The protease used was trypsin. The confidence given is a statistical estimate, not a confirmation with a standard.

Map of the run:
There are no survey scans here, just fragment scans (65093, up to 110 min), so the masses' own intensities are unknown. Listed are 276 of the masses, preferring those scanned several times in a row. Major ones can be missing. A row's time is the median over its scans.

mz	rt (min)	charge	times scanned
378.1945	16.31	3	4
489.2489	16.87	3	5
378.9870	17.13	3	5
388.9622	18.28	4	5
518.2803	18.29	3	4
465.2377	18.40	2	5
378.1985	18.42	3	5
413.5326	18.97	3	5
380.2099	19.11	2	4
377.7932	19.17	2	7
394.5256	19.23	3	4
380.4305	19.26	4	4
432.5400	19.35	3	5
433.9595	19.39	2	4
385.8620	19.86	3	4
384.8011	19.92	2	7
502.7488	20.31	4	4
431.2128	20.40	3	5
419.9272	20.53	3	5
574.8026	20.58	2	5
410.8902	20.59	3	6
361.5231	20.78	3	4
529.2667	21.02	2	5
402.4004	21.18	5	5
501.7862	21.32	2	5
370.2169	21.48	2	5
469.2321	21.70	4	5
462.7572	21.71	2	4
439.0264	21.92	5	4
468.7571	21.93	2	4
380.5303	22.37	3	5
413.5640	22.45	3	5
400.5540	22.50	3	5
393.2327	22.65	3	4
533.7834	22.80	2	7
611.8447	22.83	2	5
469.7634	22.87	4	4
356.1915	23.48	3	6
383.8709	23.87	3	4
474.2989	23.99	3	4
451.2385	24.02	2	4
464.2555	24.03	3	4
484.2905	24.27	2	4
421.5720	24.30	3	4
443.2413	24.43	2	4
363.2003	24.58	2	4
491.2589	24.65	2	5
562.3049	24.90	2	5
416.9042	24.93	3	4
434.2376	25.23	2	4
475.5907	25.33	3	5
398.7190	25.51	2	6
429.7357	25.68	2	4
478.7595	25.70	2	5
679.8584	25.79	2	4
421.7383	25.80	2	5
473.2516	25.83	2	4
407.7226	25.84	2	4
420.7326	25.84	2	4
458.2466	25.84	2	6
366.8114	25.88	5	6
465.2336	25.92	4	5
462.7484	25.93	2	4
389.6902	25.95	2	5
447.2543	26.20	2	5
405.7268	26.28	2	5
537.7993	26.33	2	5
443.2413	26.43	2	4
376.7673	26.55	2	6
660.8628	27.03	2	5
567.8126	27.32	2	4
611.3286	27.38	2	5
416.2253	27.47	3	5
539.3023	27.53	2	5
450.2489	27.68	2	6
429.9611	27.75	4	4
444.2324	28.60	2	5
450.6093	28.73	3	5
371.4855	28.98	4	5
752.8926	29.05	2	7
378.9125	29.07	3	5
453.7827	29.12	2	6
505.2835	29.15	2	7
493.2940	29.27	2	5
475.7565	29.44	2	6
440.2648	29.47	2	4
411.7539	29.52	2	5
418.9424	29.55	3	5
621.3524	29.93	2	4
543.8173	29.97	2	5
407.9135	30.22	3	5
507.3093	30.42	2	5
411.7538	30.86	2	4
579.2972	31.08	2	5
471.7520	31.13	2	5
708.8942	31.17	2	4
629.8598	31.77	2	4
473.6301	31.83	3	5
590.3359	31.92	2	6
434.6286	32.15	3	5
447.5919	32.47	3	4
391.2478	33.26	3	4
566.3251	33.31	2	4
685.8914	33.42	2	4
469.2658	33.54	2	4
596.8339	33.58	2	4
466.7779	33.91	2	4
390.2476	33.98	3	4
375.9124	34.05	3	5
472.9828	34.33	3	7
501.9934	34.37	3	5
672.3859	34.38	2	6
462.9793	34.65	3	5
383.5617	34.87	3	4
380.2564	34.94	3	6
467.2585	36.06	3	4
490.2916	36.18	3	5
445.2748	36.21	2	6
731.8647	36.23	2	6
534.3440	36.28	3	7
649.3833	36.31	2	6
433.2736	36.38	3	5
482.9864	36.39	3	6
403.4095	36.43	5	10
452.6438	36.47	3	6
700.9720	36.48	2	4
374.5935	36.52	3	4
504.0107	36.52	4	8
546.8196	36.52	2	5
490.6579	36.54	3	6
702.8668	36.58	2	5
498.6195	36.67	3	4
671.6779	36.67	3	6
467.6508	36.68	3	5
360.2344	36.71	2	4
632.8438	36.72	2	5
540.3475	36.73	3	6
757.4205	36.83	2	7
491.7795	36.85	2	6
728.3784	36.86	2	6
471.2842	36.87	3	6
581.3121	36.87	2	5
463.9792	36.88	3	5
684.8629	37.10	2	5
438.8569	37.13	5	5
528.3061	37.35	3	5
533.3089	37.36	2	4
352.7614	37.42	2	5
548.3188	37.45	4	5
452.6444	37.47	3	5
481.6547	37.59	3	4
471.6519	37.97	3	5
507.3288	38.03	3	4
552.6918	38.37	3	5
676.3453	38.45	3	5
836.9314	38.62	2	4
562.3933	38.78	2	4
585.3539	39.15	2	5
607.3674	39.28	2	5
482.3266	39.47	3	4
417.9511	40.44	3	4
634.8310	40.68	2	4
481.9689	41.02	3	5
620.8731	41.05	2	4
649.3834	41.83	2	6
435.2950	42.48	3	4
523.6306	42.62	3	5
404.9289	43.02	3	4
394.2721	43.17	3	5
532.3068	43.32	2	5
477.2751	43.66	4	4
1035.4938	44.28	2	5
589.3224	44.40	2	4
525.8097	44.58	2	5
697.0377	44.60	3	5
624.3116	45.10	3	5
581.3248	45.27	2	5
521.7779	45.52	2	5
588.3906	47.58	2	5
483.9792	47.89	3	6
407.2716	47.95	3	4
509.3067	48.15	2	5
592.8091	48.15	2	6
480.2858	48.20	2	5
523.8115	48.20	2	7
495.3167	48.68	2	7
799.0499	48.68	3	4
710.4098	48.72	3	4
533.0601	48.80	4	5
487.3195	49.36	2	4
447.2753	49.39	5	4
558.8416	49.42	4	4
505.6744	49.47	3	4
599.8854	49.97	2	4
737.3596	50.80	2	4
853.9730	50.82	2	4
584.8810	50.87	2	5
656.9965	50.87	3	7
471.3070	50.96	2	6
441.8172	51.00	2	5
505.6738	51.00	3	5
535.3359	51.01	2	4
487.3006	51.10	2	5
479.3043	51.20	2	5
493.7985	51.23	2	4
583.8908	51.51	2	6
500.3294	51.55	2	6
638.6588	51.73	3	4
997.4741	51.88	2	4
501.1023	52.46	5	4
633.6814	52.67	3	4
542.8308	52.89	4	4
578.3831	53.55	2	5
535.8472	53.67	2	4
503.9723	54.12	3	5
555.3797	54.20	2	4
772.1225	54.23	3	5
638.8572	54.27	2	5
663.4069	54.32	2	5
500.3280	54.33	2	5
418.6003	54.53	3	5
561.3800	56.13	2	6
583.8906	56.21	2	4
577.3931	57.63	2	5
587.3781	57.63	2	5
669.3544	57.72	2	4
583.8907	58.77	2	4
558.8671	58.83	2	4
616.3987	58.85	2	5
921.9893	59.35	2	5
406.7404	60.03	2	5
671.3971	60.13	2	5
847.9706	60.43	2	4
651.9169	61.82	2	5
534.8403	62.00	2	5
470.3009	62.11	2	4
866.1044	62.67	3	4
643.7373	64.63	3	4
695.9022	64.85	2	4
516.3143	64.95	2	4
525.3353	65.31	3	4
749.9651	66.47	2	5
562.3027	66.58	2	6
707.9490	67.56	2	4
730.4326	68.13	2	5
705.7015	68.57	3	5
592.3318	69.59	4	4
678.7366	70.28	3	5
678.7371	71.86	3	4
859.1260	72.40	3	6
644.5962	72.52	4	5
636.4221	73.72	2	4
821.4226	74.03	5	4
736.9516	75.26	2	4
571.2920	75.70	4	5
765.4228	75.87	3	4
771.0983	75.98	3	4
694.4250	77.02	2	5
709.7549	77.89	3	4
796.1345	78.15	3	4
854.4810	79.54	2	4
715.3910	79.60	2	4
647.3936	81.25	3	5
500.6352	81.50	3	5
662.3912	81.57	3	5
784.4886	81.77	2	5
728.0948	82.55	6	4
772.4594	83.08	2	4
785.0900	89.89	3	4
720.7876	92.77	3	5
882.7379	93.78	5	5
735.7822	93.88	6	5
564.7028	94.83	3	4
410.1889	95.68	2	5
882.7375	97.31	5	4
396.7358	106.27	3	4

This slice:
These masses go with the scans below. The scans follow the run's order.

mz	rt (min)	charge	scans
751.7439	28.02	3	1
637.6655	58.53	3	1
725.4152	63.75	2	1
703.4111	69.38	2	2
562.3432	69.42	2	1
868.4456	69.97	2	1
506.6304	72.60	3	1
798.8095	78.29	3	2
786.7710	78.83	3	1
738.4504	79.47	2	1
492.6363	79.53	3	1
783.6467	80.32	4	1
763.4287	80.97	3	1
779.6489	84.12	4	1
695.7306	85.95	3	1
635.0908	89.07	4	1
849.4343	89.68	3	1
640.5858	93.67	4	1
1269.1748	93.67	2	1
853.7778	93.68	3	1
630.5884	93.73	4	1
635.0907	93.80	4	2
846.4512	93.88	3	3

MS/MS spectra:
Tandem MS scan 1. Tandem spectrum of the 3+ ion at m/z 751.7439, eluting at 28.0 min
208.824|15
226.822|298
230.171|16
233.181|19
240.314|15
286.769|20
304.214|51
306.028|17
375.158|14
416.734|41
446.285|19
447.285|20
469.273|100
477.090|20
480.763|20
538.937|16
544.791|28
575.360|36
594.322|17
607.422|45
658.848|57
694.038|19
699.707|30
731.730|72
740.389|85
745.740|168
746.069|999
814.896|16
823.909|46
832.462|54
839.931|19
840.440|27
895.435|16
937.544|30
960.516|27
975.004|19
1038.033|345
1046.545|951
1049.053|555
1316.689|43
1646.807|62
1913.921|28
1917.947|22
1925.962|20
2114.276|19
Peak assignments: 304.214 [y2++] | 416.734 [b4++] | 469.273 [y5++] | 480.763 [b5++] | 544.791 [b6++] | 575.360 [b2] | 594.322 [b7++] | 607.422 [y2] | 658.848 [b8++] | 745.740 [precursor-H2O+++] | 746.069 [precursor-NH3+++] | 814.896 [b11-H2O++] | 823.909 [b11++] | 832.462 [b4] | 839.931 [y11++] | 937.544 [y5] | 960.516 [b5] | 1316.689 [b8] | 1646.807 [b11]
Peptide: [TMTpro]-NRQEQQVENSEK[TMTpro]R (0.99)

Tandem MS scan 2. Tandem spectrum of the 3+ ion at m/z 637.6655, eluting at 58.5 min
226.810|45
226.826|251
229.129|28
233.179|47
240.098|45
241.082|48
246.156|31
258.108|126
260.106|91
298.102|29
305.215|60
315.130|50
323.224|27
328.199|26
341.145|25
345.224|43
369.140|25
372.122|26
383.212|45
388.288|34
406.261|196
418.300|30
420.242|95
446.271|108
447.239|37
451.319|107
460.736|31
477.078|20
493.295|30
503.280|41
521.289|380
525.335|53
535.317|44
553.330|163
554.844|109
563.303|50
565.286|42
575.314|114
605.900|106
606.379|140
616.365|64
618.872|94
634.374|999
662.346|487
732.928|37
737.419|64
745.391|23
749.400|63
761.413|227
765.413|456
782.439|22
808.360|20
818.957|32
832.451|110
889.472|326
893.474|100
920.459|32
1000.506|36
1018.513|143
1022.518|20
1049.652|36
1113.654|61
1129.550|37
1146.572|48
Peak assignments: 229.129 [y2-NH3] | 240.098 [internal-QE-H2O] | 246.156 [y2] | 258.108 [internal-QE] | 260.106 [internal-MQ] | 305.215 [intact tag] | 315.130 [internal-QEG] | 328.199 [y3-NH3] | 345.224 [y3] | 420.242 [b1] | 446.271 [y4] | 493.295 [a2] | 503.280 [b2-H2O] | 521.289 [b2] | 575.314 [y5] | 606.379 [a3] | 616.365 [b3-H2O] | 634.374 [b3] | 662.346 [y6] | 737.419 [a4] | 761.413 [y7] | 765.413 [b4] | 832.451 [y8] | 889.472 [y9] | 893.474 [b5] | 1000.506 [y10-H2O] | 1018.513 [y10] | 1022.518 [b6] | 1129.550 [y11-NH3] | 1146.572 [y11]
Peptide: [TMTpro]-DTLMQEGAVSETVAR (0.99)

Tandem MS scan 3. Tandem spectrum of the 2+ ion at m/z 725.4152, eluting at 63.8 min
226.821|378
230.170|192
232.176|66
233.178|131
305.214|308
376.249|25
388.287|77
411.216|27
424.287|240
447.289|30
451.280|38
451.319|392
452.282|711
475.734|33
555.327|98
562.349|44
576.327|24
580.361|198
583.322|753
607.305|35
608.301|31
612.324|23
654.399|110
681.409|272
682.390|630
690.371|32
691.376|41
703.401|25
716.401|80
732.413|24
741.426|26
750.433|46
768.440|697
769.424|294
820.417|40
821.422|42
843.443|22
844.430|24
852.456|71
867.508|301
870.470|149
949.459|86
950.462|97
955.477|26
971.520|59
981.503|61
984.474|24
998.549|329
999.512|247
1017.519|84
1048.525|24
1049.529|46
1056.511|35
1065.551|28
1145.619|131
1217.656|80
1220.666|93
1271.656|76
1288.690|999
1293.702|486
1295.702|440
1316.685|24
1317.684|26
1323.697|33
Peak assignments: 305.214 [intact tag] | 424.287 [a1] | 451.319 [y1] | 452.282 [b1] | 555.327 [a2] | 562.349 [y2-H2O] | 580.361 [y2] | 583.322 [b2] | 654.399 [a3] | 681.409 [y3] | 682.390 [b3] | 741.426 [a4] | 750.433 [y4-H2O] | 768.440 [y4] | 769.424 [b4] | 852.456 [b5-H2O] | 867.508 [y5] | 870.470 [b5] | 971.520 [a6] | 981.503 [b6-H2O] | 998.549 [y6] | 999.512 [b6]
Peptide: [TMTpro]-FMVSTEK[TMTpro] (0.99)

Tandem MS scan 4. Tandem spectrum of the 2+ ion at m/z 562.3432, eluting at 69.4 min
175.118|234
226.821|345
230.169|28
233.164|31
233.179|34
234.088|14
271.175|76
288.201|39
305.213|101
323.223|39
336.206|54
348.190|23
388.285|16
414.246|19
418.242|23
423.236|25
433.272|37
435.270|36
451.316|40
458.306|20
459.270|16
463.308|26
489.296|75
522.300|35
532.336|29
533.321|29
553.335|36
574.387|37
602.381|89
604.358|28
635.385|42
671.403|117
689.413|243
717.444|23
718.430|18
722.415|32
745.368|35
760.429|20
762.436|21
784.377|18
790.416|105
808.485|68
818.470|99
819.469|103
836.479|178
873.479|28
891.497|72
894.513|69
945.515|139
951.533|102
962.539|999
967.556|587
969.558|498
Peak assignments: 175.118 [y1] | 271.175 [y2-NH3] | 288.201 [y2] | 305.213 [intact tag] | 348.190 [internal-LSF] | 418.242 [y3-NH3] | 435.270 [y3] | 489.296 [b2] | 522.300 [y4] | 553.335 [precursor-H2O++] | 574.387 [a3] | 602.381 [b3] | 635.385 [y5] | 671.403 [b4-H2O] | 689.413 [b4] | 722.415 [y6] | 808.485 [a5] | 818.470 [b5-H2O] | 819.469 [b5-H2O iso1] | 836.479 [b5]
Peptide: [TMTpro]-PSLSFIR (0.99)

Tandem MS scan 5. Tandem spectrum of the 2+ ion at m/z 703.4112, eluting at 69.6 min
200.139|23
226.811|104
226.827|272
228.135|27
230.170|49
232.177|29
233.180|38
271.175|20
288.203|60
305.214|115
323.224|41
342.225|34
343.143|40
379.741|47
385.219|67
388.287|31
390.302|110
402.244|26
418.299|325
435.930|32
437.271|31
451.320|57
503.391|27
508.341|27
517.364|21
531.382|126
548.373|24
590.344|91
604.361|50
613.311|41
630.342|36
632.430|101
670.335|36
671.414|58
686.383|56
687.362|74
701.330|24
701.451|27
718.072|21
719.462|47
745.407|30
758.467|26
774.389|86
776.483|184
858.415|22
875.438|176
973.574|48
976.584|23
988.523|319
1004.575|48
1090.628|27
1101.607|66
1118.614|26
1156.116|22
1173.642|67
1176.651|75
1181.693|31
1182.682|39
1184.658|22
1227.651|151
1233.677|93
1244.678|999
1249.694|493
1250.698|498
Peak assignments: 271.175 [y2-NH3] | 288.203 [y2] | 305.214 [intact tag] | 343.143 [internal-PMN] | 385.219 [y3-NH3] | 390.302 [a1] | 402.244 [y3] | 418.299 [b1] | 503.391 [a2] | 531.382 [b2] | 613.311 [y5-NH3] | 630.342 [y5] | 632.430 [b3] | 670.335 [y6-NH3] | 687.362 [y6] | 701.451 [b4-H2O] | 719.462 [b4] | 758.467 [b5-H2O] | 774.389 [y7] | 776.483 [b5] | 858.415 [y8-NH3] | 875.438 [y8] | 976.584 [a7] | 988.523 [y9] | 1004.575 [b7] | 1090.628 [a8] | 1118.614 [b8]
Peptide: [TMTpro]-LITSGPMNLR (0.99)

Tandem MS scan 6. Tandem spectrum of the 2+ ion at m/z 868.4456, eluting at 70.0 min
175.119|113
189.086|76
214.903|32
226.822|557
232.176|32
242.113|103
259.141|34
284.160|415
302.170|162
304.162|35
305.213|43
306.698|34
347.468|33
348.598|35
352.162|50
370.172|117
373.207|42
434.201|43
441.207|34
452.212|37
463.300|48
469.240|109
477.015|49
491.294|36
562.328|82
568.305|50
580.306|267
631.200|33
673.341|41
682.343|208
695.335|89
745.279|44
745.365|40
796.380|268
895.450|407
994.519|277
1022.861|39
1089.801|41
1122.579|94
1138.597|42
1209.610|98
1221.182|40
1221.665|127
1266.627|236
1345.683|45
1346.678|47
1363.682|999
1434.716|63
Peak assignments: 175.119 [y1] | 189.086 [b2] | 242.113 [internal-PGS] | 284.160 [b3-H2O] | 302.170 [b3] | 304.162 [y2] | 370.172 [internal-PGSQ] | 373.207 [b4] | 469.240 [internal-PGSQV] | 568.305 [internal-PGSQVV] | 580.306 [y4] | 673.341 [y12-H2O++] | 682.343 [y12++] | 695.335 [y5] | 796.380 [y6] | 895.450 [y7] | 994.519 [y8] | 1122.579 [y9] | 1209.610 [y10] | 1266.627 [y11] | 1345.683 [y12-H2O] | 1346.678 [y12-H2O iso1] | 1363.682 [y12] | 1434.716 [y13]
Peptide: TSLAPGSQVVTDYLER (0.99)

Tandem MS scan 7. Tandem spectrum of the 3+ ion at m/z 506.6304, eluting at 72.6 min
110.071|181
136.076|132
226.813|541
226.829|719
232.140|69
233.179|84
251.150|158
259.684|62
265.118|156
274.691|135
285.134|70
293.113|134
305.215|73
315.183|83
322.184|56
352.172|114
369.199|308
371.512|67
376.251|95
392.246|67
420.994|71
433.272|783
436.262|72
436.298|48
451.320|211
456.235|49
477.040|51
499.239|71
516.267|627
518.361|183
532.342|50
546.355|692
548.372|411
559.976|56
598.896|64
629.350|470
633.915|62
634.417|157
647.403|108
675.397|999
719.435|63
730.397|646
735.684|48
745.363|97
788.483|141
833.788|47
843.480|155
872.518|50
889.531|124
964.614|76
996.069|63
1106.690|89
Peak assignments: 110.071 [imm H] | 232.140 [y2] | 285.134 [internal-FH] | 305.215 [intact tag] | 315.183 [y5++] | 352.172 [y3-NH3] | 369.199 [y3] | 376.251 [b1] | 433.272 [b2] | 499.239 [y4-NH3] | 516.267 [y4] | 518.361 [a3] | 546.355 [b3] | 629.350 [y5] | 647.403 [a4] | 675.397 [b4] | 730.397 [y6] | 788.483 [b5] | 843.480 [y7] | 889.531 [b6]
Peptide: [TMTpro]-AGIELTLFHGR (0.99)

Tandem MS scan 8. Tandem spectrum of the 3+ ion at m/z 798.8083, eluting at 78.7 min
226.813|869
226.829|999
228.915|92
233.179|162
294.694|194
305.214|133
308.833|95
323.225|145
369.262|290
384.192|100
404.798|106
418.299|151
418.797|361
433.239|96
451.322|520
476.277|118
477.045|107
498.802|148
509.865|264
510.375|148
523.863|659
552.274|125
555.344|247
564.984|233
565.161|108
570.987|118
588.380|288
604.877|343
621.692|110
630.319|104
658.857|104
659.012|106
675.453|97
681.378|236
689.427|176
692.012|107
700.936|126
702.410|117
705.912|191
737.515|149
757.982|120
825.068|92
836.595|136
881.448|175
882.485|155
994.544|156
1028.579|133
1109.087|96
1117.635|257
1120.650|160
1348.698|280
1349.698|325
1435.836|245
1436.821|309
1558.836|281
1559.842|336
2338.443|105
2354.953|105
Peak assignments: 305.214 [intact tag] | 369.262 [b1++] | 418.797 [b2++] | 523.863 [b4++] | 681.378 [y6] | 700.936 [b7++] | 737.515 [b1] | 836.595 [b2] | 994.544 [y9] | 1348.698 [y12] | 1349.698 [y12 iso1] | 1558.836 [y14] | 1559.842 [y14 iso1]
Peptide: [TMTpro]-K[TMTpro]VPLPQEIAEAIGQHR (0.90)

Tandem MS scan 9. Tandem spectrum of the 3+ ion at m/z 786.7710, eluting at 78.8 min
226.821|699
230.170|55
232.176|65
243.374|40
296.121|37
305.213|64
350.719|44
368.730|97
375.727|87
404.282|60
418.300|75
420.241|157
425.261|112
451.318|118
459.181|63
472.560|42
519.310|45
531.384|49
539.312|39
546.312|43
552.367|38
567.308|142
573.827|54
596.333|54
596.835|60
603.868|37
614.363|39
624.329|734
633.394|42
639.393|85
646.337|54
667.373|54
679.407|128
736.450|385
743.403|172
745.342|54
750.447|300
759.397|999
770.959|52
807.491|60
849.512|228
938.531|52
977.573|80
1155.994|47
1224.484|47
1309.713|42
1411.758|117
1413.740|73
Peak assignments: 305.213 [intact tag] | 368.730 [y4++] | 404.282 [b1] | 451.318 [y1] | 459.181 [internal-QNTD] | 552.367 [y2] | 639.393 [y3] | 679.407 [b3] | 736.450 [y4] | 750.447 [b4] | 807.491 [y5] | 849.512 [b5] | 938.531 [y6] | 977.573 [b6]
Peptide: [TMTpro]-VFQAVQNTDLMAPSTK[TMTpro] (0.99)

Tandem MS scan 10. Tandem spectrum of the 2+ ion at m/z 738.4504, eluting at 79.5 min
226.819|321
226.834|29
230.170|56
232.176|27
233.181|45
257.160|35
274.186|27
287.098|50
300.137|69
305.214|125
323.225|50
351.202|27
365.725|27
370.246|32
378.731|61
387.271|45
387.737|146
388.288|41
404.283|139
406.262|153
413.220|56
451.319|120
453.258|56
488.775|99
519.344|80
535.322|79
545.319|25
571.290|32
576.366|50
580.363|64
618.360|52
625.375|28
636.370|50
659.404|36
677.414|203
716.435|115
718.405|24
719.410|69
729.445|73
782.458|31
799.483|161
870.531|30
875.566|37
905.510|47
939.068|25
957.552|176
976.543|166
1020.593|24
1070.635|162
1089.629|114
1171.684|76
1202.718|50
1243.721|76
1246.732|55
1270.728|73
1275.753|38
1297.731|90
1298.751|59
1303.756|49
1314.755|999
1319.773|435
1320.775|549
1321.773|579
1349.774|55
Peak assignments: 257.160 [y2-NH3] | 274.186 [y2] | 300.137 [internal-PMA] | 305.214 [intact tag] | 370.246 [y3-NH3] | 387.271 [y3] | 406.262 [b1] | 413.220 [internal-PMAI] | 519.344 [b2] | 576.366 [b3] | 625.375 [internal-PMAIIV] | 659.404 [b4-H2O] | 677.414 [b4] | 729.445 [precursor-H2O++] | 782.458 [y7-NH3] | 799.483 [y7] | 905.510 [b6] | 957.552 [y9] | 976.543 [b7] | 1070.635 [y10] | 1089.629 [b8] | 1202.718 [b9]
Peptide: [TMTpro]-TLGTPMAIIVR (0.99)

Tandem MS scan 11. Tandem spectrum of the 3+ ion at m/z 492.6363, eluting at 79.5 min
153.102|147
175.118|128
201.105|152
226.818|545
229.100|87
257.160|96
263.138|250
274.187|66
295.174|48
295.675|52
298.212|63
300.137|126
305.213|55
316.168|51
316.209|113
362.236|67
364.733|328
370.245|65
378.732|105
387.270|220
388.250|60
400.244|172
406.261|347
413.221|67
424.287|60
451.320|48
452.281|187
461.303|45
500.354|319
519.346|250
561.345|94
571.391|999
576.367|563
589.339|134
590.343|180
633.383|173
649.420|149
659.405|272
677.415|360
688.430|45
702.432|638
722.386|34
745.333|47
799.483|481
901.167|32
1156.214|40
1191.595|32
The same neutral mass as scan 10, in a different charge state and at about the same time. Shared peaks include that scan's b1, b2, b3, b4, y2, y3 and y7.
Peak assignments: 175.118 [y1] | 201.105 [internal-PM-CO] | 229.100 [internal-PM] | 257.160 [y2-NH3] | 274.187 [y2] | 298.212 [internal-AII] | 300.137 [internal-PMA] | 305.213 [intact tag] | 316.168 [internal-MAI] | 370.245 [y3-NH3] | 387.270 [y3] | 400.244 [y7++] | 406.261 [b1] | 413.221 [internal-PMAI] | 500.354 [y4] | 519.346 [b2] | 571.391 [y5] | 576.367 [b3] | 649.420 [a4] | 659.405 [b4-H2O] | 677.415 [b4] | 702.432 [y6] | 799.483 [y7]
Peptide: [TMTpro]-TLGTPMAIIVR (0.90) / [TMTpro]-TLGTPIAMIVR (0.05)

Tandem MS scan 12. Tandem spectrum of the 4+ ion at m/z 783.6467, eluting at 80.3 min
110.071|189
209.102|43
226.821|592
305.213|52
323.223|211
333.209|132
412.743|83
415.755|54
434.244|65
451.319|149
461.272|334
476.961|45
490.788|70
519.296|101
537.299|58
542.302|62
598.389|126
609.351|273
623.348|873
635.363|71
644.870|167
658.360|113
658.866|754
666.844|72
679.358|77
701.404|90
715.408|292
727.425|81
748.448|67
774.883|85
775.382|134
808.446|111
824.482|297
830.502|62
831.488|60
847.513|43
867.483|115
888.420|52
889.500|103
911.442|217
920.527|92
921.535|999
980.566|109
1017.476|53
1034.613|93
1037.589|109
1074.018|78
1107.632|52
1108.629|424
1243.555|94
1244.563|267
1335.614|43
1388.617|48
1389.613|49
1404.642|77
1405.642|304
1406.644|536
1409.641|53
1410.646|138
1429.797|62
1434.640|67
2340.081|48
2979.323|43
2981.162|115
Peak assignments: 110.071 [imm H] | 305.213 [intact tag] | 519.296 [b2-H2O] | 537.299 [b2] | 775.382 [y19+++] | 808.446 [b5] | 911.442 [y15++] | 921.535 [b6] | 1034.613 [b7] | 1335.614 [y11-NH3]
Peptide: [TMTpro]-MTIGTILM[Oxidation]EPMQIHNIGENNNERR (0.55)
Looks chimeric with: [TMTpro]-TVNTFLGAHALPPEFK[TMTpro] (3+), giving 451.319 [y1] | 598.389 [y2] | 727.425 [y3] | 824.482 [y4] | 867.483 [b5] | 980.566 [b6] | 1037.589 [b7] | 1108.629 [b8] | 1429.797 [b11]

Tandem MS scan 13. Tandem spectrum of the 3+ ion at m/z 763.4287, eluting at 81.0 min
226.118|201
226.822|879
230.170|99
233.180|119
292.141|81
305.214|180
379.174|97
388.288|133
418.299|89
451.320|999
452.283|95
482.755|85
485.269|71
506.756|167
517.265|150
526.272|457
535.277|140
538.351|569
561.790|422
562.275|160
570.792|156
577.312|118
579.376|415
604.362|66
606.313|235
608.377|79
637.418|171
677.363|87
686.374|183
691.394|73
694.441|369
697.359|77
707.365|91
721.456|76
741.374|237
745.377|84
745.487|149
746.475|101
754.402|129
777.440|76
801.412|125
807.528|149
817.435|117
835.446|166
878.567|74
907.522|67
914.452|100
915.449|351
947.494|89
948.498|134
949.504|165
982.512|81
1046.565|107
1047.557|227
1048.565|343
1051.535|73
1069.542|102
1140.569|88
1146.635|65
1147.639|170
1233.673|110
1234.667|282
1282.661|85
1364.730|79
Peak assignments: 305.214 [intact tag] | 418.299 [b1] | 451.320 [y1] | 538.351 [y2] | 604.362 [b3] | 637.418 [y3] | 691.394 [b4] | 694.441 [y4] | 807.528 [y5] | 817.435 [b6-H2O] | 835.446 [b6] | 878.567 [y6] | 982.512 [b7] | 1051.535 [b8-H2O] | 1069.542 [b8] | 1140.569 [b9] | 1282.661 [b11]
Peptide: [TMTpro]-IADSGSFSAAAQALGVSK[TMTpro] (0.99)

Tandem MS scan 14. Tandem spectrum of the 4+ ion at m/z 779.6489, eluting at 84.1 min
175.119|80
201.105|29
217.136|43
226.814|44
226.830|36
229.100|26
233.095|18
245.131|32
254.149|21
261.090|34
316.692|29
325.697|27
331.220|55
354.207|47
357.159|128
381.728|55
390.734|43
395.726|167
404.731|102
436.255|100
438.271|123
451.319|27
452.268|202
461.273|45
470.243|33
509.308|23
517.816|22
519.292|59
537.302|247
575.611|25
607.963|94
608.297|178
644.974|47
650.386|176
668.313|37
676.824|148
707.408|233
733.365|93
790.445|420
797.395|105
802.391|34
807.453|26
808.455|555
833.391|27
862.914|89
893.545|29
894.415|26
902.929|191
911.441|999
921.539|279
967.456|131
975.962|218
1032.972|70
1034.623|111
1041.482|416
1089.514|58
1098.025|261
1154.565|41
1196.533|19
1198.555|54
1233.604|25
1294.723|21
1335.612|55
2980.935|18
Peak assignments: 175.119 [y1] | 201.105 [internal-PM-CO] | 217.136 [internal-LM-CO] | 229.100 [internal-PM] | 233.095 [internal-ME-CO] | 245.131 [internal-LM] | 261.090 [internal-ME] | 331.220 [y2] | 357.159 [internal-PMQ] | 436.255 [b1] | 470.243 [internal-PMQI] | 509.308 [a2] | 519.292 [b2-H2O] | 537.302 [b2] | 575.611 [y14+++] | 607.963 [y15+++] | 608.297 [y10++] | 650.386 [b3] | 668.313 [y11-NH3++] | 676.824 [y11++] | 707.408 [b4] | 733.365 [y12++] | 790.445 [b5-H2O] | 797.395 [y13++] | 802.391 [y6] | 808.455 [b5] | 862.914 [y14++] | 893.545 [a6] | 902.929 [y15-NH3++] | 911.441 [y15++] | 921.539 [b6] | 967.456 [y16-NH3++] | 975.962 [y16++] | 1032.972 [y17-NH3++] | 1034.623 [b7] | 1041.482 [y17++] | 1089.514 [y18-NH3++] | 1098.025 [y18++] | 1154.565 [y19++] | 1198.555 [y10-NH3] | 1233.604 [y21++] | 1335.612 [y11-NH3]
Peptide: [TMTpro]-MTIGTILMEPMQIHNIGENNNERR (0.99)

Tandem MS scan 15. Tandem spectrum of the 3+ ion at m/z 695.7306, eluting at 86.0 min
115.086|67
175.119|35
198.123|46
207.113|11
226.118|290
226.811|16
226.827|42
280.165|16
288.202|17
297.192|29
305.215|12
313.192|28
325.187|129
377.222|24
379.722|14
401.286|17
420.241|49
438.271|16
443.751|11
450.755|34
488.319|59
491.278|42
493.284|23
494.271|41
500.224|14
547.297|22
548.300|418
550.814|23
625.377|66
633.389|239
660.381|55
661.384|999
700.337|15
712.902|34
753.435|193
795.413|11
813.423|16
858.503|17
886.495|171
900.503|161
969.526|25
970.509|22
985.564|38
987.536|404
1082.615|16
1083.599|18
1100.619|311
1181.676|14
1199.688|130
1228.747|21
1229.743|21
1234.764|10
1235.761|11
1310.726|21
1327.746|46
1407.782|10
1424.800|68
Peak assignments: 175.119 [y1] | 198.123 [internal-PQ-CO] | 226.118 [internal-PQ] | 288.202 [y2] | 305.215 [intact tag] | 313.192 [y5++] | 325.187 [internal-PQV] | 377.222 [y7++] | 401.286 [y3] | 420.241 [b1] | 438.271 [internal-IPQV] | 450.755 [y8++] | 488.319 [y4] | 491.278 [b2] | 494.271 [y9++] | 548.300 [b3] | 550.814 [y10++] | 625.377 [y5] | 633.389 [a4] | 661.384 [b4] | 712.902 [y13++] | 753.435 [y7] | 858.503 [a6] | 886.495 [b6] | 900.503 [y8] | 969.526 [y9-H2O] | 970.509 [y9-NH3] | 985.564 [b7] | 987.536 [y9] | 1082.615 [y10-H2O] | 1083.599 [y10-NH3] | 1100.619 [y10] | 1181.676 [y11-H2O] | 1199.688 [y11] | 1310.726 [y12-NH3] | 1327.746 [y12] | 1407.782 [y13-NH3] | 1424.800 [y13]
Peptide: [TMTpro]-DAGIPQVLSFGAHSLLR (0.99)

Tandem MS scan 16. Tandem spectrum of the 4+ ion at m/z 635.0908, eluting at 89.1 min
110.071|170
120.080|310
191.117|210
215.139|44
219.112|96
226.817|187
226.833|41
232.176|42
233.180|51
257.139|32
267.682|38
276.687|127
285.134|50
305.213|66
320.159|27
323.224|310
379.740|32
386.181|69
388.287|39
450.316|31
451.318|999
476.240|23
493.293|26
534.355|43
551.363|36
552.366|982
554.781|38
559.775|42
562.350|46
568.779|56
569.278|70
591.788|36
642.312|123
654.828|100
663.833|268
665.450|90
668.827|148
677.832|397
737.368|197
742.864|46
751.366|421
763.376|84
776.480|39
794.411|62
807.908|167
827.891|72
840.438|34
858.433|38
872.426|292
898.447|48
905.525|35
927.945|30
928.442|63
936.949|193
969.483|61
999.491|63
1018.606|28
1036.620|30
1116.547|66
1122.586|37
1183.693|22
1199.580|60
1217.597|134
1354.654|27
Peak assignments: 110.071 [imm H] | 120.080 [imm F] | 215.139 [internal-LT] | 257.139 [internal-HF-CO] | 267.682 [y2-H2O++] | 276.687 [y2++] | 285.134 [internal-HF] | 305.213 [intact tag] | 386.181 [internal-FTH] | 451.318 [y1] | 534.355 [y2-H2O] | 552.366 [y2] | 665.450 [y3] | 668.827 [b9-H2O++] | 677.832 [b9++] | 751.366 [b10++] | 776.480 [y4-H2O] | 807.908 [b11++] | 840.438 [b5] | 872.426 [b12++] | 905.525 [y5-H2O] | 927.945 [b13-H2O++] | 928.442 [b13-H2O++ iso1] | 936.949 [b13++] | 969.483 [b6] | 1018.606 [y6-H2O] | 1036.620 [y6] | 1116.547 [b7] | 1183.693 [y7] | 1199.580 [b8-H2O] | 1217.597 [b8] | 1354.654 [b9]
Peptide: [TMTpro]-AFTSEEFTHFLEELTK[TMTpro] (0.99)

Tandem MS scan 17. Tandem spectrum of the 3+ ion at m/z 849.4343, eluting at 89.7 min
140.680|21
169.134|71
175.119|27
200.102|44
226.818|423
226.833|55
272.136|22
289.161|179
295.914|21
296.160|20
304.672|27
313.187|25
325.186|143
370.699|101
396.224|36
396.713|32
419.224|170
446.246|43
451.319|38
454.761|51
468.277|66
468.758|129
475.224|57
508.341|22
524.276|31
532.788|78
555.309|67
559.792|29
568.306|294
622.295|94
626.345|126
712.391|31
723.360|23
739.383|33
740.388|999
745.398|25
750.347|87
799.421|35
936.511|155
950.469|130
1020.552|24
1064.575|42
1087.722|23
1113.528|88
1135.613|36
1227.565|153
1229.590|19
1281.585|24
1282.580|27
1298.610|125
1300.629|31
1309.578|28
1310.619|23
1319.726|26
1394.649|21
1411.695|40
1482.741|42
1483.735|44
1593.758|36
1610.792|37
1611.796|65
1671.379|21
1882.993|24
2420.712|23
Peak assignments: 175.119 [y1] | 200.102 [internal-QA] | 272.136 [y2-NH3] | 289.161 [y2] | 313.187 [internal-QAL] | 325.186 [internal-PVQ] | 396.224 [internal-PVQA] | 468.277 [b1] | 475.224 [y4] | 555.309 [b2] | 622.295 [y5] | 626.345 [b3] | 712.391 [a4] | 723.360 [b4-NH3] | 740.388 [b4] | 750.347 [y6] | 936.511 [b6] | 950.469 [y8] | 1064.575 [b7] | 1113.528 [y9] | 1135.613 [b8] | 1227.565 [y10] | 1281.585 [y11-NH3] | 1282.580 [y11-NH3 iso1] | 1298.610 [y11] | 1319.726 [b10] | 1411.695 [y12] | 1482.741 [y13] | 1483.735 [y13 iso1] | 1593.758 [y14-NH3] | 1610.792 [y14] | 1611.796 [y14 iso1]
Peptide: [TMTpro]-YSANPVQALANYTVQFADNR (0.99)

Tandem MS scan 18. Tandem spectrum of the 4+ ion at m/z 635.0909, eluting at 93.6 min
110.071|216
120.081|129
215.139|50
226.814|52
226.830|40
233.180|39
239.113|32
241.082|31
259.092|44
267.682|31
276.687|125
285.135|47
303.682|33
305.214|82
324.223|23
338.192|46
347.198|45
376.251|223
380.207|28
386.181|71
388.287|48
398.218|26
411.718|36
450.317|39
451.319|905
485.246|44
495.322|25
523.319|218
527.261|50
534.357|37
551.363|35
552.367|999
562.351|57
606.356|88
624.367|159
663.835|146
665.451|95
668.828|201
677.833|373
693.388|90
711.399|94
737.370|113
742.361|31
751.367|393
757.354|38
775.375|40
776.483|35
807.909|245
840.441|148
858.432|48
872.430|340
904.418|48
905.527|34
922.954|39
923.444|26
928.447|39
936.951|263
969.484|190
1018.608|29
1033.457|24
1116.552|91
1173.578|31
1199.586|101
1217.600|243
Same precursor as scan 16, but 5 min later. Shared peaks include scan 16's b10++, b11++, b12++, b13++, y1, y2, y2++ and y3.
Peak assignments: 110.071 [imm H] | 120.081 [imm F] | 215.139 [internal-LT] | 239.113 [internal-TH] | 241.082 [internal-EE-H2O] | 259.092 [internal-EE] | 267.682 [y2-H2O++] | 276.687 [y2++] | 285.135 [internal-HF] | 305.214 [intact tag] | 324.223 [y3-H2O++] | 376.251 [b1] | 386.181 [internal-FTH] | 398.218 [internal-HFL] | 451.319 [y1] | 495.322 [a2] | 523.319 [b2] | 527.261 [internal-HFLE] | 534.357 [y2-H2O] | 552.367 [y2] | 606.356 [b3-H2O] | 624.367 [b3] | 665.451 [y3] | 668.828 [b9-H2O++] | 677.833 [b9++] | 693.388 [b4-H2O] | 711.399 [b4] | 742.361 [b10-H2O++] | 751.367 [b10++] | 776.483 [y4-H2O] | 807.909 [b11++] | 840.441 [b5] | 872.430 [b12++] | 905.527 [y5-H2O] | 936.951 [b13++] | 969.484 [b6] | 1018.608 [y6-H2O] | 1116.552 [b7] | 1199.586 [b8-H2O] | 1217.600 [b8]
Peptide: [TMTpro]-AFTSEEFTHFLEELTK[TMTpro] (0.99)

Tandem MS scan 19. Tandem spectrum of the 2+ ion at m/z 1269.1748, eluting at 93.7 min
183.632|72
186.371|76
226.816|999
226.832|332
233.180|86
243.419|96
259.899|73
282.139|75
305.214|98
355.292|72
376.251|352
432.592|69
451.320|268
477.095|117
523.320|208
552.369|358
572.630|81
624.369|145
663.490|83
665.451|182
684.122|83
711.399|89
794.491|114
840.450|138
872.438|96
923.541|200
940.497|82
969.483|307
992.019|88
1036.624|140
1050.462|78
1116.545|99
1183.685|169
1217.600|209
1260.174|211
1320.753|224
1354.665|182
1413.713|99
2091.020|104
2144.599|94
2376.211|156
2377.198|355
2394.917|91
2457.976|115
Same neutral mass as scan 18, at another charge and at about the same time. Recurring here: that scan's b5, b6, b7, b8, b12++, y1, y2 and y3.
Peak assignments: 305.214 [intact tag] | 376.251 [b1] | 451.320 [y1] | 523.320 [b2] | 552.369 [y2] | 624.369 [b3] | 665.451 [y3] | 711.399 [b4] | 794.491 [y4] | 840.450 [b5] | 872.438 [b12++] | 923.541 [y5] | 969.483 [b6] | 1036.624 [y6] | 1116.545 [b7] | 1183.685 [y7] | 1217.600 [b8] | 1260.174 [precursor-H2O++] | 1320.753 [y8] | 1354.665 [b9]
Peptide: [TMTpro]-AFTSEEFTHFLEELTK[TMTpro] (0.99)

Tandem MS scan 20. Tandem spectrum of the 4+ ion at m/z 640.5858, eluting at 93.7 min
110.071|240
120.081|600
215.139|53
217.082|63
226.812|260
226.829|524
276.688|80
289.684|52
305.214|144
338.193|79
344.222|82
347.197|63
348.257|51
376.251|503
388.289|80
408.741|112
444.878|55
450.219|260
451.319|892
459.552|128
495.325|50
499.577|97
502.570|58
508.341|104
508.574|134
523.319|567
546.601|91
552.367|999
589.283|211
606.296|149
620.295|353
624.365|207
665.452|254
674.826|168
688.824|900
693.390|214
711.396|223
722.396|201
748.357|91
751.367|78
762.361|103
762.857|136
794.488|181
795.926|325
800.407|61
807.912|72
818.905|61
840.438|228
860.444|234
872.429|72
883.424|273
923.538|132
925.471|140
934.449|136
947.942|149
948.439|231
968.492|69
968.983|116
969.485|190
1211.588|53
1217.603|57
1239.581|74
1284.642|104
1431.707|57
Peak assignments: none made
Peptide: unknown

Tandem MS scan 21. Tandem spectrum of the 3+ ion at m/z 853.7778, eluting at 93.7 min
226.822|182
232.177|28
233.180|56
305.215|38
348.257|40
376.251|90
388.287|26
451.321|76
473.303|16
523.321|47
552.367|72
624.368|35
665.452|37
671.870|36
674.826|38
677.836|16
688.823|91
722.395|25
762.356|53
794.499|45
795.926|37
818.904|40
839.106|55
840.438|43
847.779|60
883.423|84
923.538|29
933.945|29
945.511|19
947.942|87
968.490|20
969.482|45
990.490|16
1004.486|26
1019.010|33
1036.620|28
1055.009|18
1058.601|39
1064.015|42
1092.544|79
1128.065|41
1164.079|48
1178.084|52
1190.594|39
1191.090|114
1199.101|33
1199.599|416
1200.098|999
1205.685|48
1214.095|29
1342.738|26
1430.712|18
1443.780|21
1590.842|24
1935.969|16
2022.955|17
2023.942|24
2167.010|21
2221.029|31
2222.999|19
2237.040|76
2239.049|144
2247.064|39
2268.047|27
Peak assignments: none made
Peptide: no confident match

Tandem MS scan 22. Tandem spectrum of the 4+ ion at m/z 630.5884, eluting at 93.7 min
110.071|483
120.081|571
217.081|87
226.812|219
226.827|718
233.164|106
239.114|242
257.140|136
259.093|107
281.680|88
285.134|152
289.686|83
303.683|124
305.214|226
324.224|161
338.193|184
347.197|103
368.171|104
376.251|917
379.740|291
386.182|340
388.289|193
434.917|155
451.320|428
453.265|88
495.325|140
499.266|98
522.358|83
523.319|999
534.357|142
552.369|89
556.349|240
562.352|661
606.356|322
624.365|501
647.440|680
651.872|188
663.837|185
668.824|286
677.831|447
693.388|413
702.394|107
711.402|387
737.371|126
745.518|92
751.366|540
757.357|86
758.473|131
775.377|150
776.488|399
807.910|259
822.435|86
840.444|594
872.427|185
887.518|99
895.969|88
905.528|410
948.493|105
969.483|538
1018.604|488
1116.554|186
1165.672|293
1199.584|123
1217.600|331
Relative to scan 16, the neutral mass is about 18.01 Da lighter. The peaks in common include that scan's b6, b7, b8, b9++, b10++, b11++, b12++ and y1. Moved by the same mass: that scan's y2 to 534.357, y3 to 647.440, y6 to 1018.604, y7 to 1165.672.
Peak assignments: 110.071 [imm H] | 120.081 [imm F] | 217.081 [internal-SE] | 239.114 [internal-TH] | 257.140 [internal-HF-CO] | 259.093 [internal-EE] | 285.134 [internal-HF] | 305.214 [intact tag] | 324.224 [y3++] | 368.171 [internal-FTH-H2O] | 376.251 [b1] | 379.740 [y4-H2O++] | 386.182 [internal-FTH] | 434.917 [y8+++] | 451.320 [y1] | 453.265 [y5++] | 495.325 [a2] | 499.266 [internal-THFL] | 523.319 [b2] | 534.357 [y2] | 606.356 [b3-H2O] | 624.365 [b3] | 647.440 [y3] | 651.872 [y8++] | 668.824 [b9-H2O++] | 677.831 [b9++] | 693.388 [b4-H2O] | 702.394 [y9++] | 711.402 [b4] | 751.366 [b10++] | 758.473 [y4-H2O] | 776.488 [y4] | 807.910 [b11++] | 822.435 [b5-H2O] | 840.444 [b5] | 872.427 [b12++] | 887.518 [y5-H2O] | 895.969 [y12-H2O++] | 905.528 [y5] | 948.493 [y13++] | 969.483 [b6] | 1018.604 [y6] | 1116.554 [b7] | 1165.672 [y7] | 1199.584 [b8-H2O] | 1217.600 [b8]
Peptide: [TMTpro]-AFTSEEFTHFLEELT[Dehydrated]K[TMTpro] (0.90)

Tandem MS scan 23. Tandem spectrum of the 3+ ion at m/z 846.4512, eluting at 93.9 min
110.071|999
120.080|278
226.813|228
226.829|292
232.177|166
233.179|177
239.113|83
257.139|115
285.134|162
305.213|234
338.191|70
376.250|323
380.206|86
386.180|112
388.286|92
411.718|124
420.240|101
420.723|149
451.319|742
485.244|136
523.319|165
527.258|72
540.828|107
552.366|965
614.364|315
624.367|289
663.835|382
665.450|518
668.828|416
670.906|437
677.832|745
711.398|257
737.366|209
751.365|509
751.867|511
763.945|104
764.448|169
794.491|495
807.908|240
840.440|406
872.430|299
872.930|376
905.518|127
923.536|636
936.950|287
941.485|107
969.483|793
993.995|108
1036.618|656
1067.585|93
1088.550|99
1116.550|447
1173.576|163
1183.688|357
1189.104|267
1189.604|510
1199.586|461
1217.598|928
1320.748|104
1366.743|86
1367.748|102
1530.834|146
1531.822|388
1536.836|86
Same neutral mass as scan 16, in a different charge state, but 5 min later. The peaks in common include that scan's b11++, b12++, b13++, y1, y2, y3, y6 and y7.
Peak assignments: 110.071 [imm H] | 120.080 [imm F] | 239.113 [internal-TH] | 257.139 [internal-HF-CO] | 285.134 [internal-HF] | 305.213 [intact tag] | 376.250 [b1] | 386.180 [internal-FTH] | 451.319 [y1] | 523.319 [b2] | 527.258 [internal-HFLE] | 552.366 [y2] | 624.367 [b3] | 665.450 [y3] | 668.828 [b9-H2O++] | 677.832 [b9++] | 711.398 [b4] | 751.365 [b10++] | 751.867 [b10++ iso1] | 794.491 [y4] | 807.908 [b11++] | 840.440 [b5] | 872.430 [b12++] | 872.930 [b12++ iso1] | 905.518 [y5-H2O] | 923.536 [y5] | 936.950 [b13++] | 941.485 [a6] | 969.483 [b6] | 1036.618 [y6] | 1088.550 [a7] | 1116.550 [b7] | 1183.688 [y7] | 1189.604 [a8] | 1199.586 [b8-H2O] | 1217.598 [b8] | 1320.748 [y8]
Peptide: [TMTpro]-AFTSEEFTHFLEELTK[TMTpro] (0.99)

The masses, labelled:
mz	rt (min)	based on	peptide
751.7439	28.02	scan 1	[TMTpro]-NRQEQQVENSEK[TMTpro]R
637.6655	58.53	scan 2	[TMTpro]-DTLMQEGAVSETVAR
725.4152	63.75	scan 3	[TMTpro]-FMVSTEK[TMTpro]
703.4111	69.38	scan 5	[TMTpro]-LITSGPMNLR
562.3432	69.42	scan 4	[TMTpro]-PSLSFIR
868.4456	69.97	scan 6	TSLAPGSQVVTDYLER
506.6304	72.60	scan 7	[TMTpro]-AGIELTLFHGR
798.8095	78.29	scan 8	[TMTpro]-K[TMTpro]VPLPQEIAEAIGQHR
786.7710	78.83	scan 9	[TMTpro]-VFQAVQNTDLMAPSTK[TMTpro]
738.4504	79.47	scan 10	[TMTpro]-TLGTPMAIIVR
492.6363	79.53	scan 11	[TMTpro]-TLGTPMAIIVR
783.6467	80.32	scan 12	[TMTpro]-MTIGTILM[Oxidation]EPMQIHNIGENNNERR (uncertain)
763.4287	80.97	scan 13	[TMTpro]-IADSGSFSAAAQALGVSK[TMTpro]
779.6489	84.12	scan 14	[TMTpro]-MTIGTILMEPMQIHNIGENNNERR
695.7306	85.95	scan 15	[TMTpro]-DAGIPQVLSFGAHSLLR
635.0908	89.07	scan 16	[TMTpro]-AFTSEEFTHFLEELTK[TMTpro]
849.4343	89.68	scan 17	[TMTpro]-YSANPVQALANYTVQFADNR
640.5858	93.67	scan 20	unassigned
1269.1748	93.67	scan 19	[TMTpro]-AFTSEEFTHFLEELTK[TMTpro]
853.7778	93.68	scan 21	unassigned
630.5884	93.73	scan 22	[TMTpro]-AFTSEEFTHFLEELT[Dehydrated]K[TMTpro]
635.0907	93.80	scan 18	[TMTpro]-AFTSEEFTHFLEELTK[TMTpro]
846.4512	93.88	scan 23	[TMTpro]-AFTSEEFTHFLEELTK[TMTpro]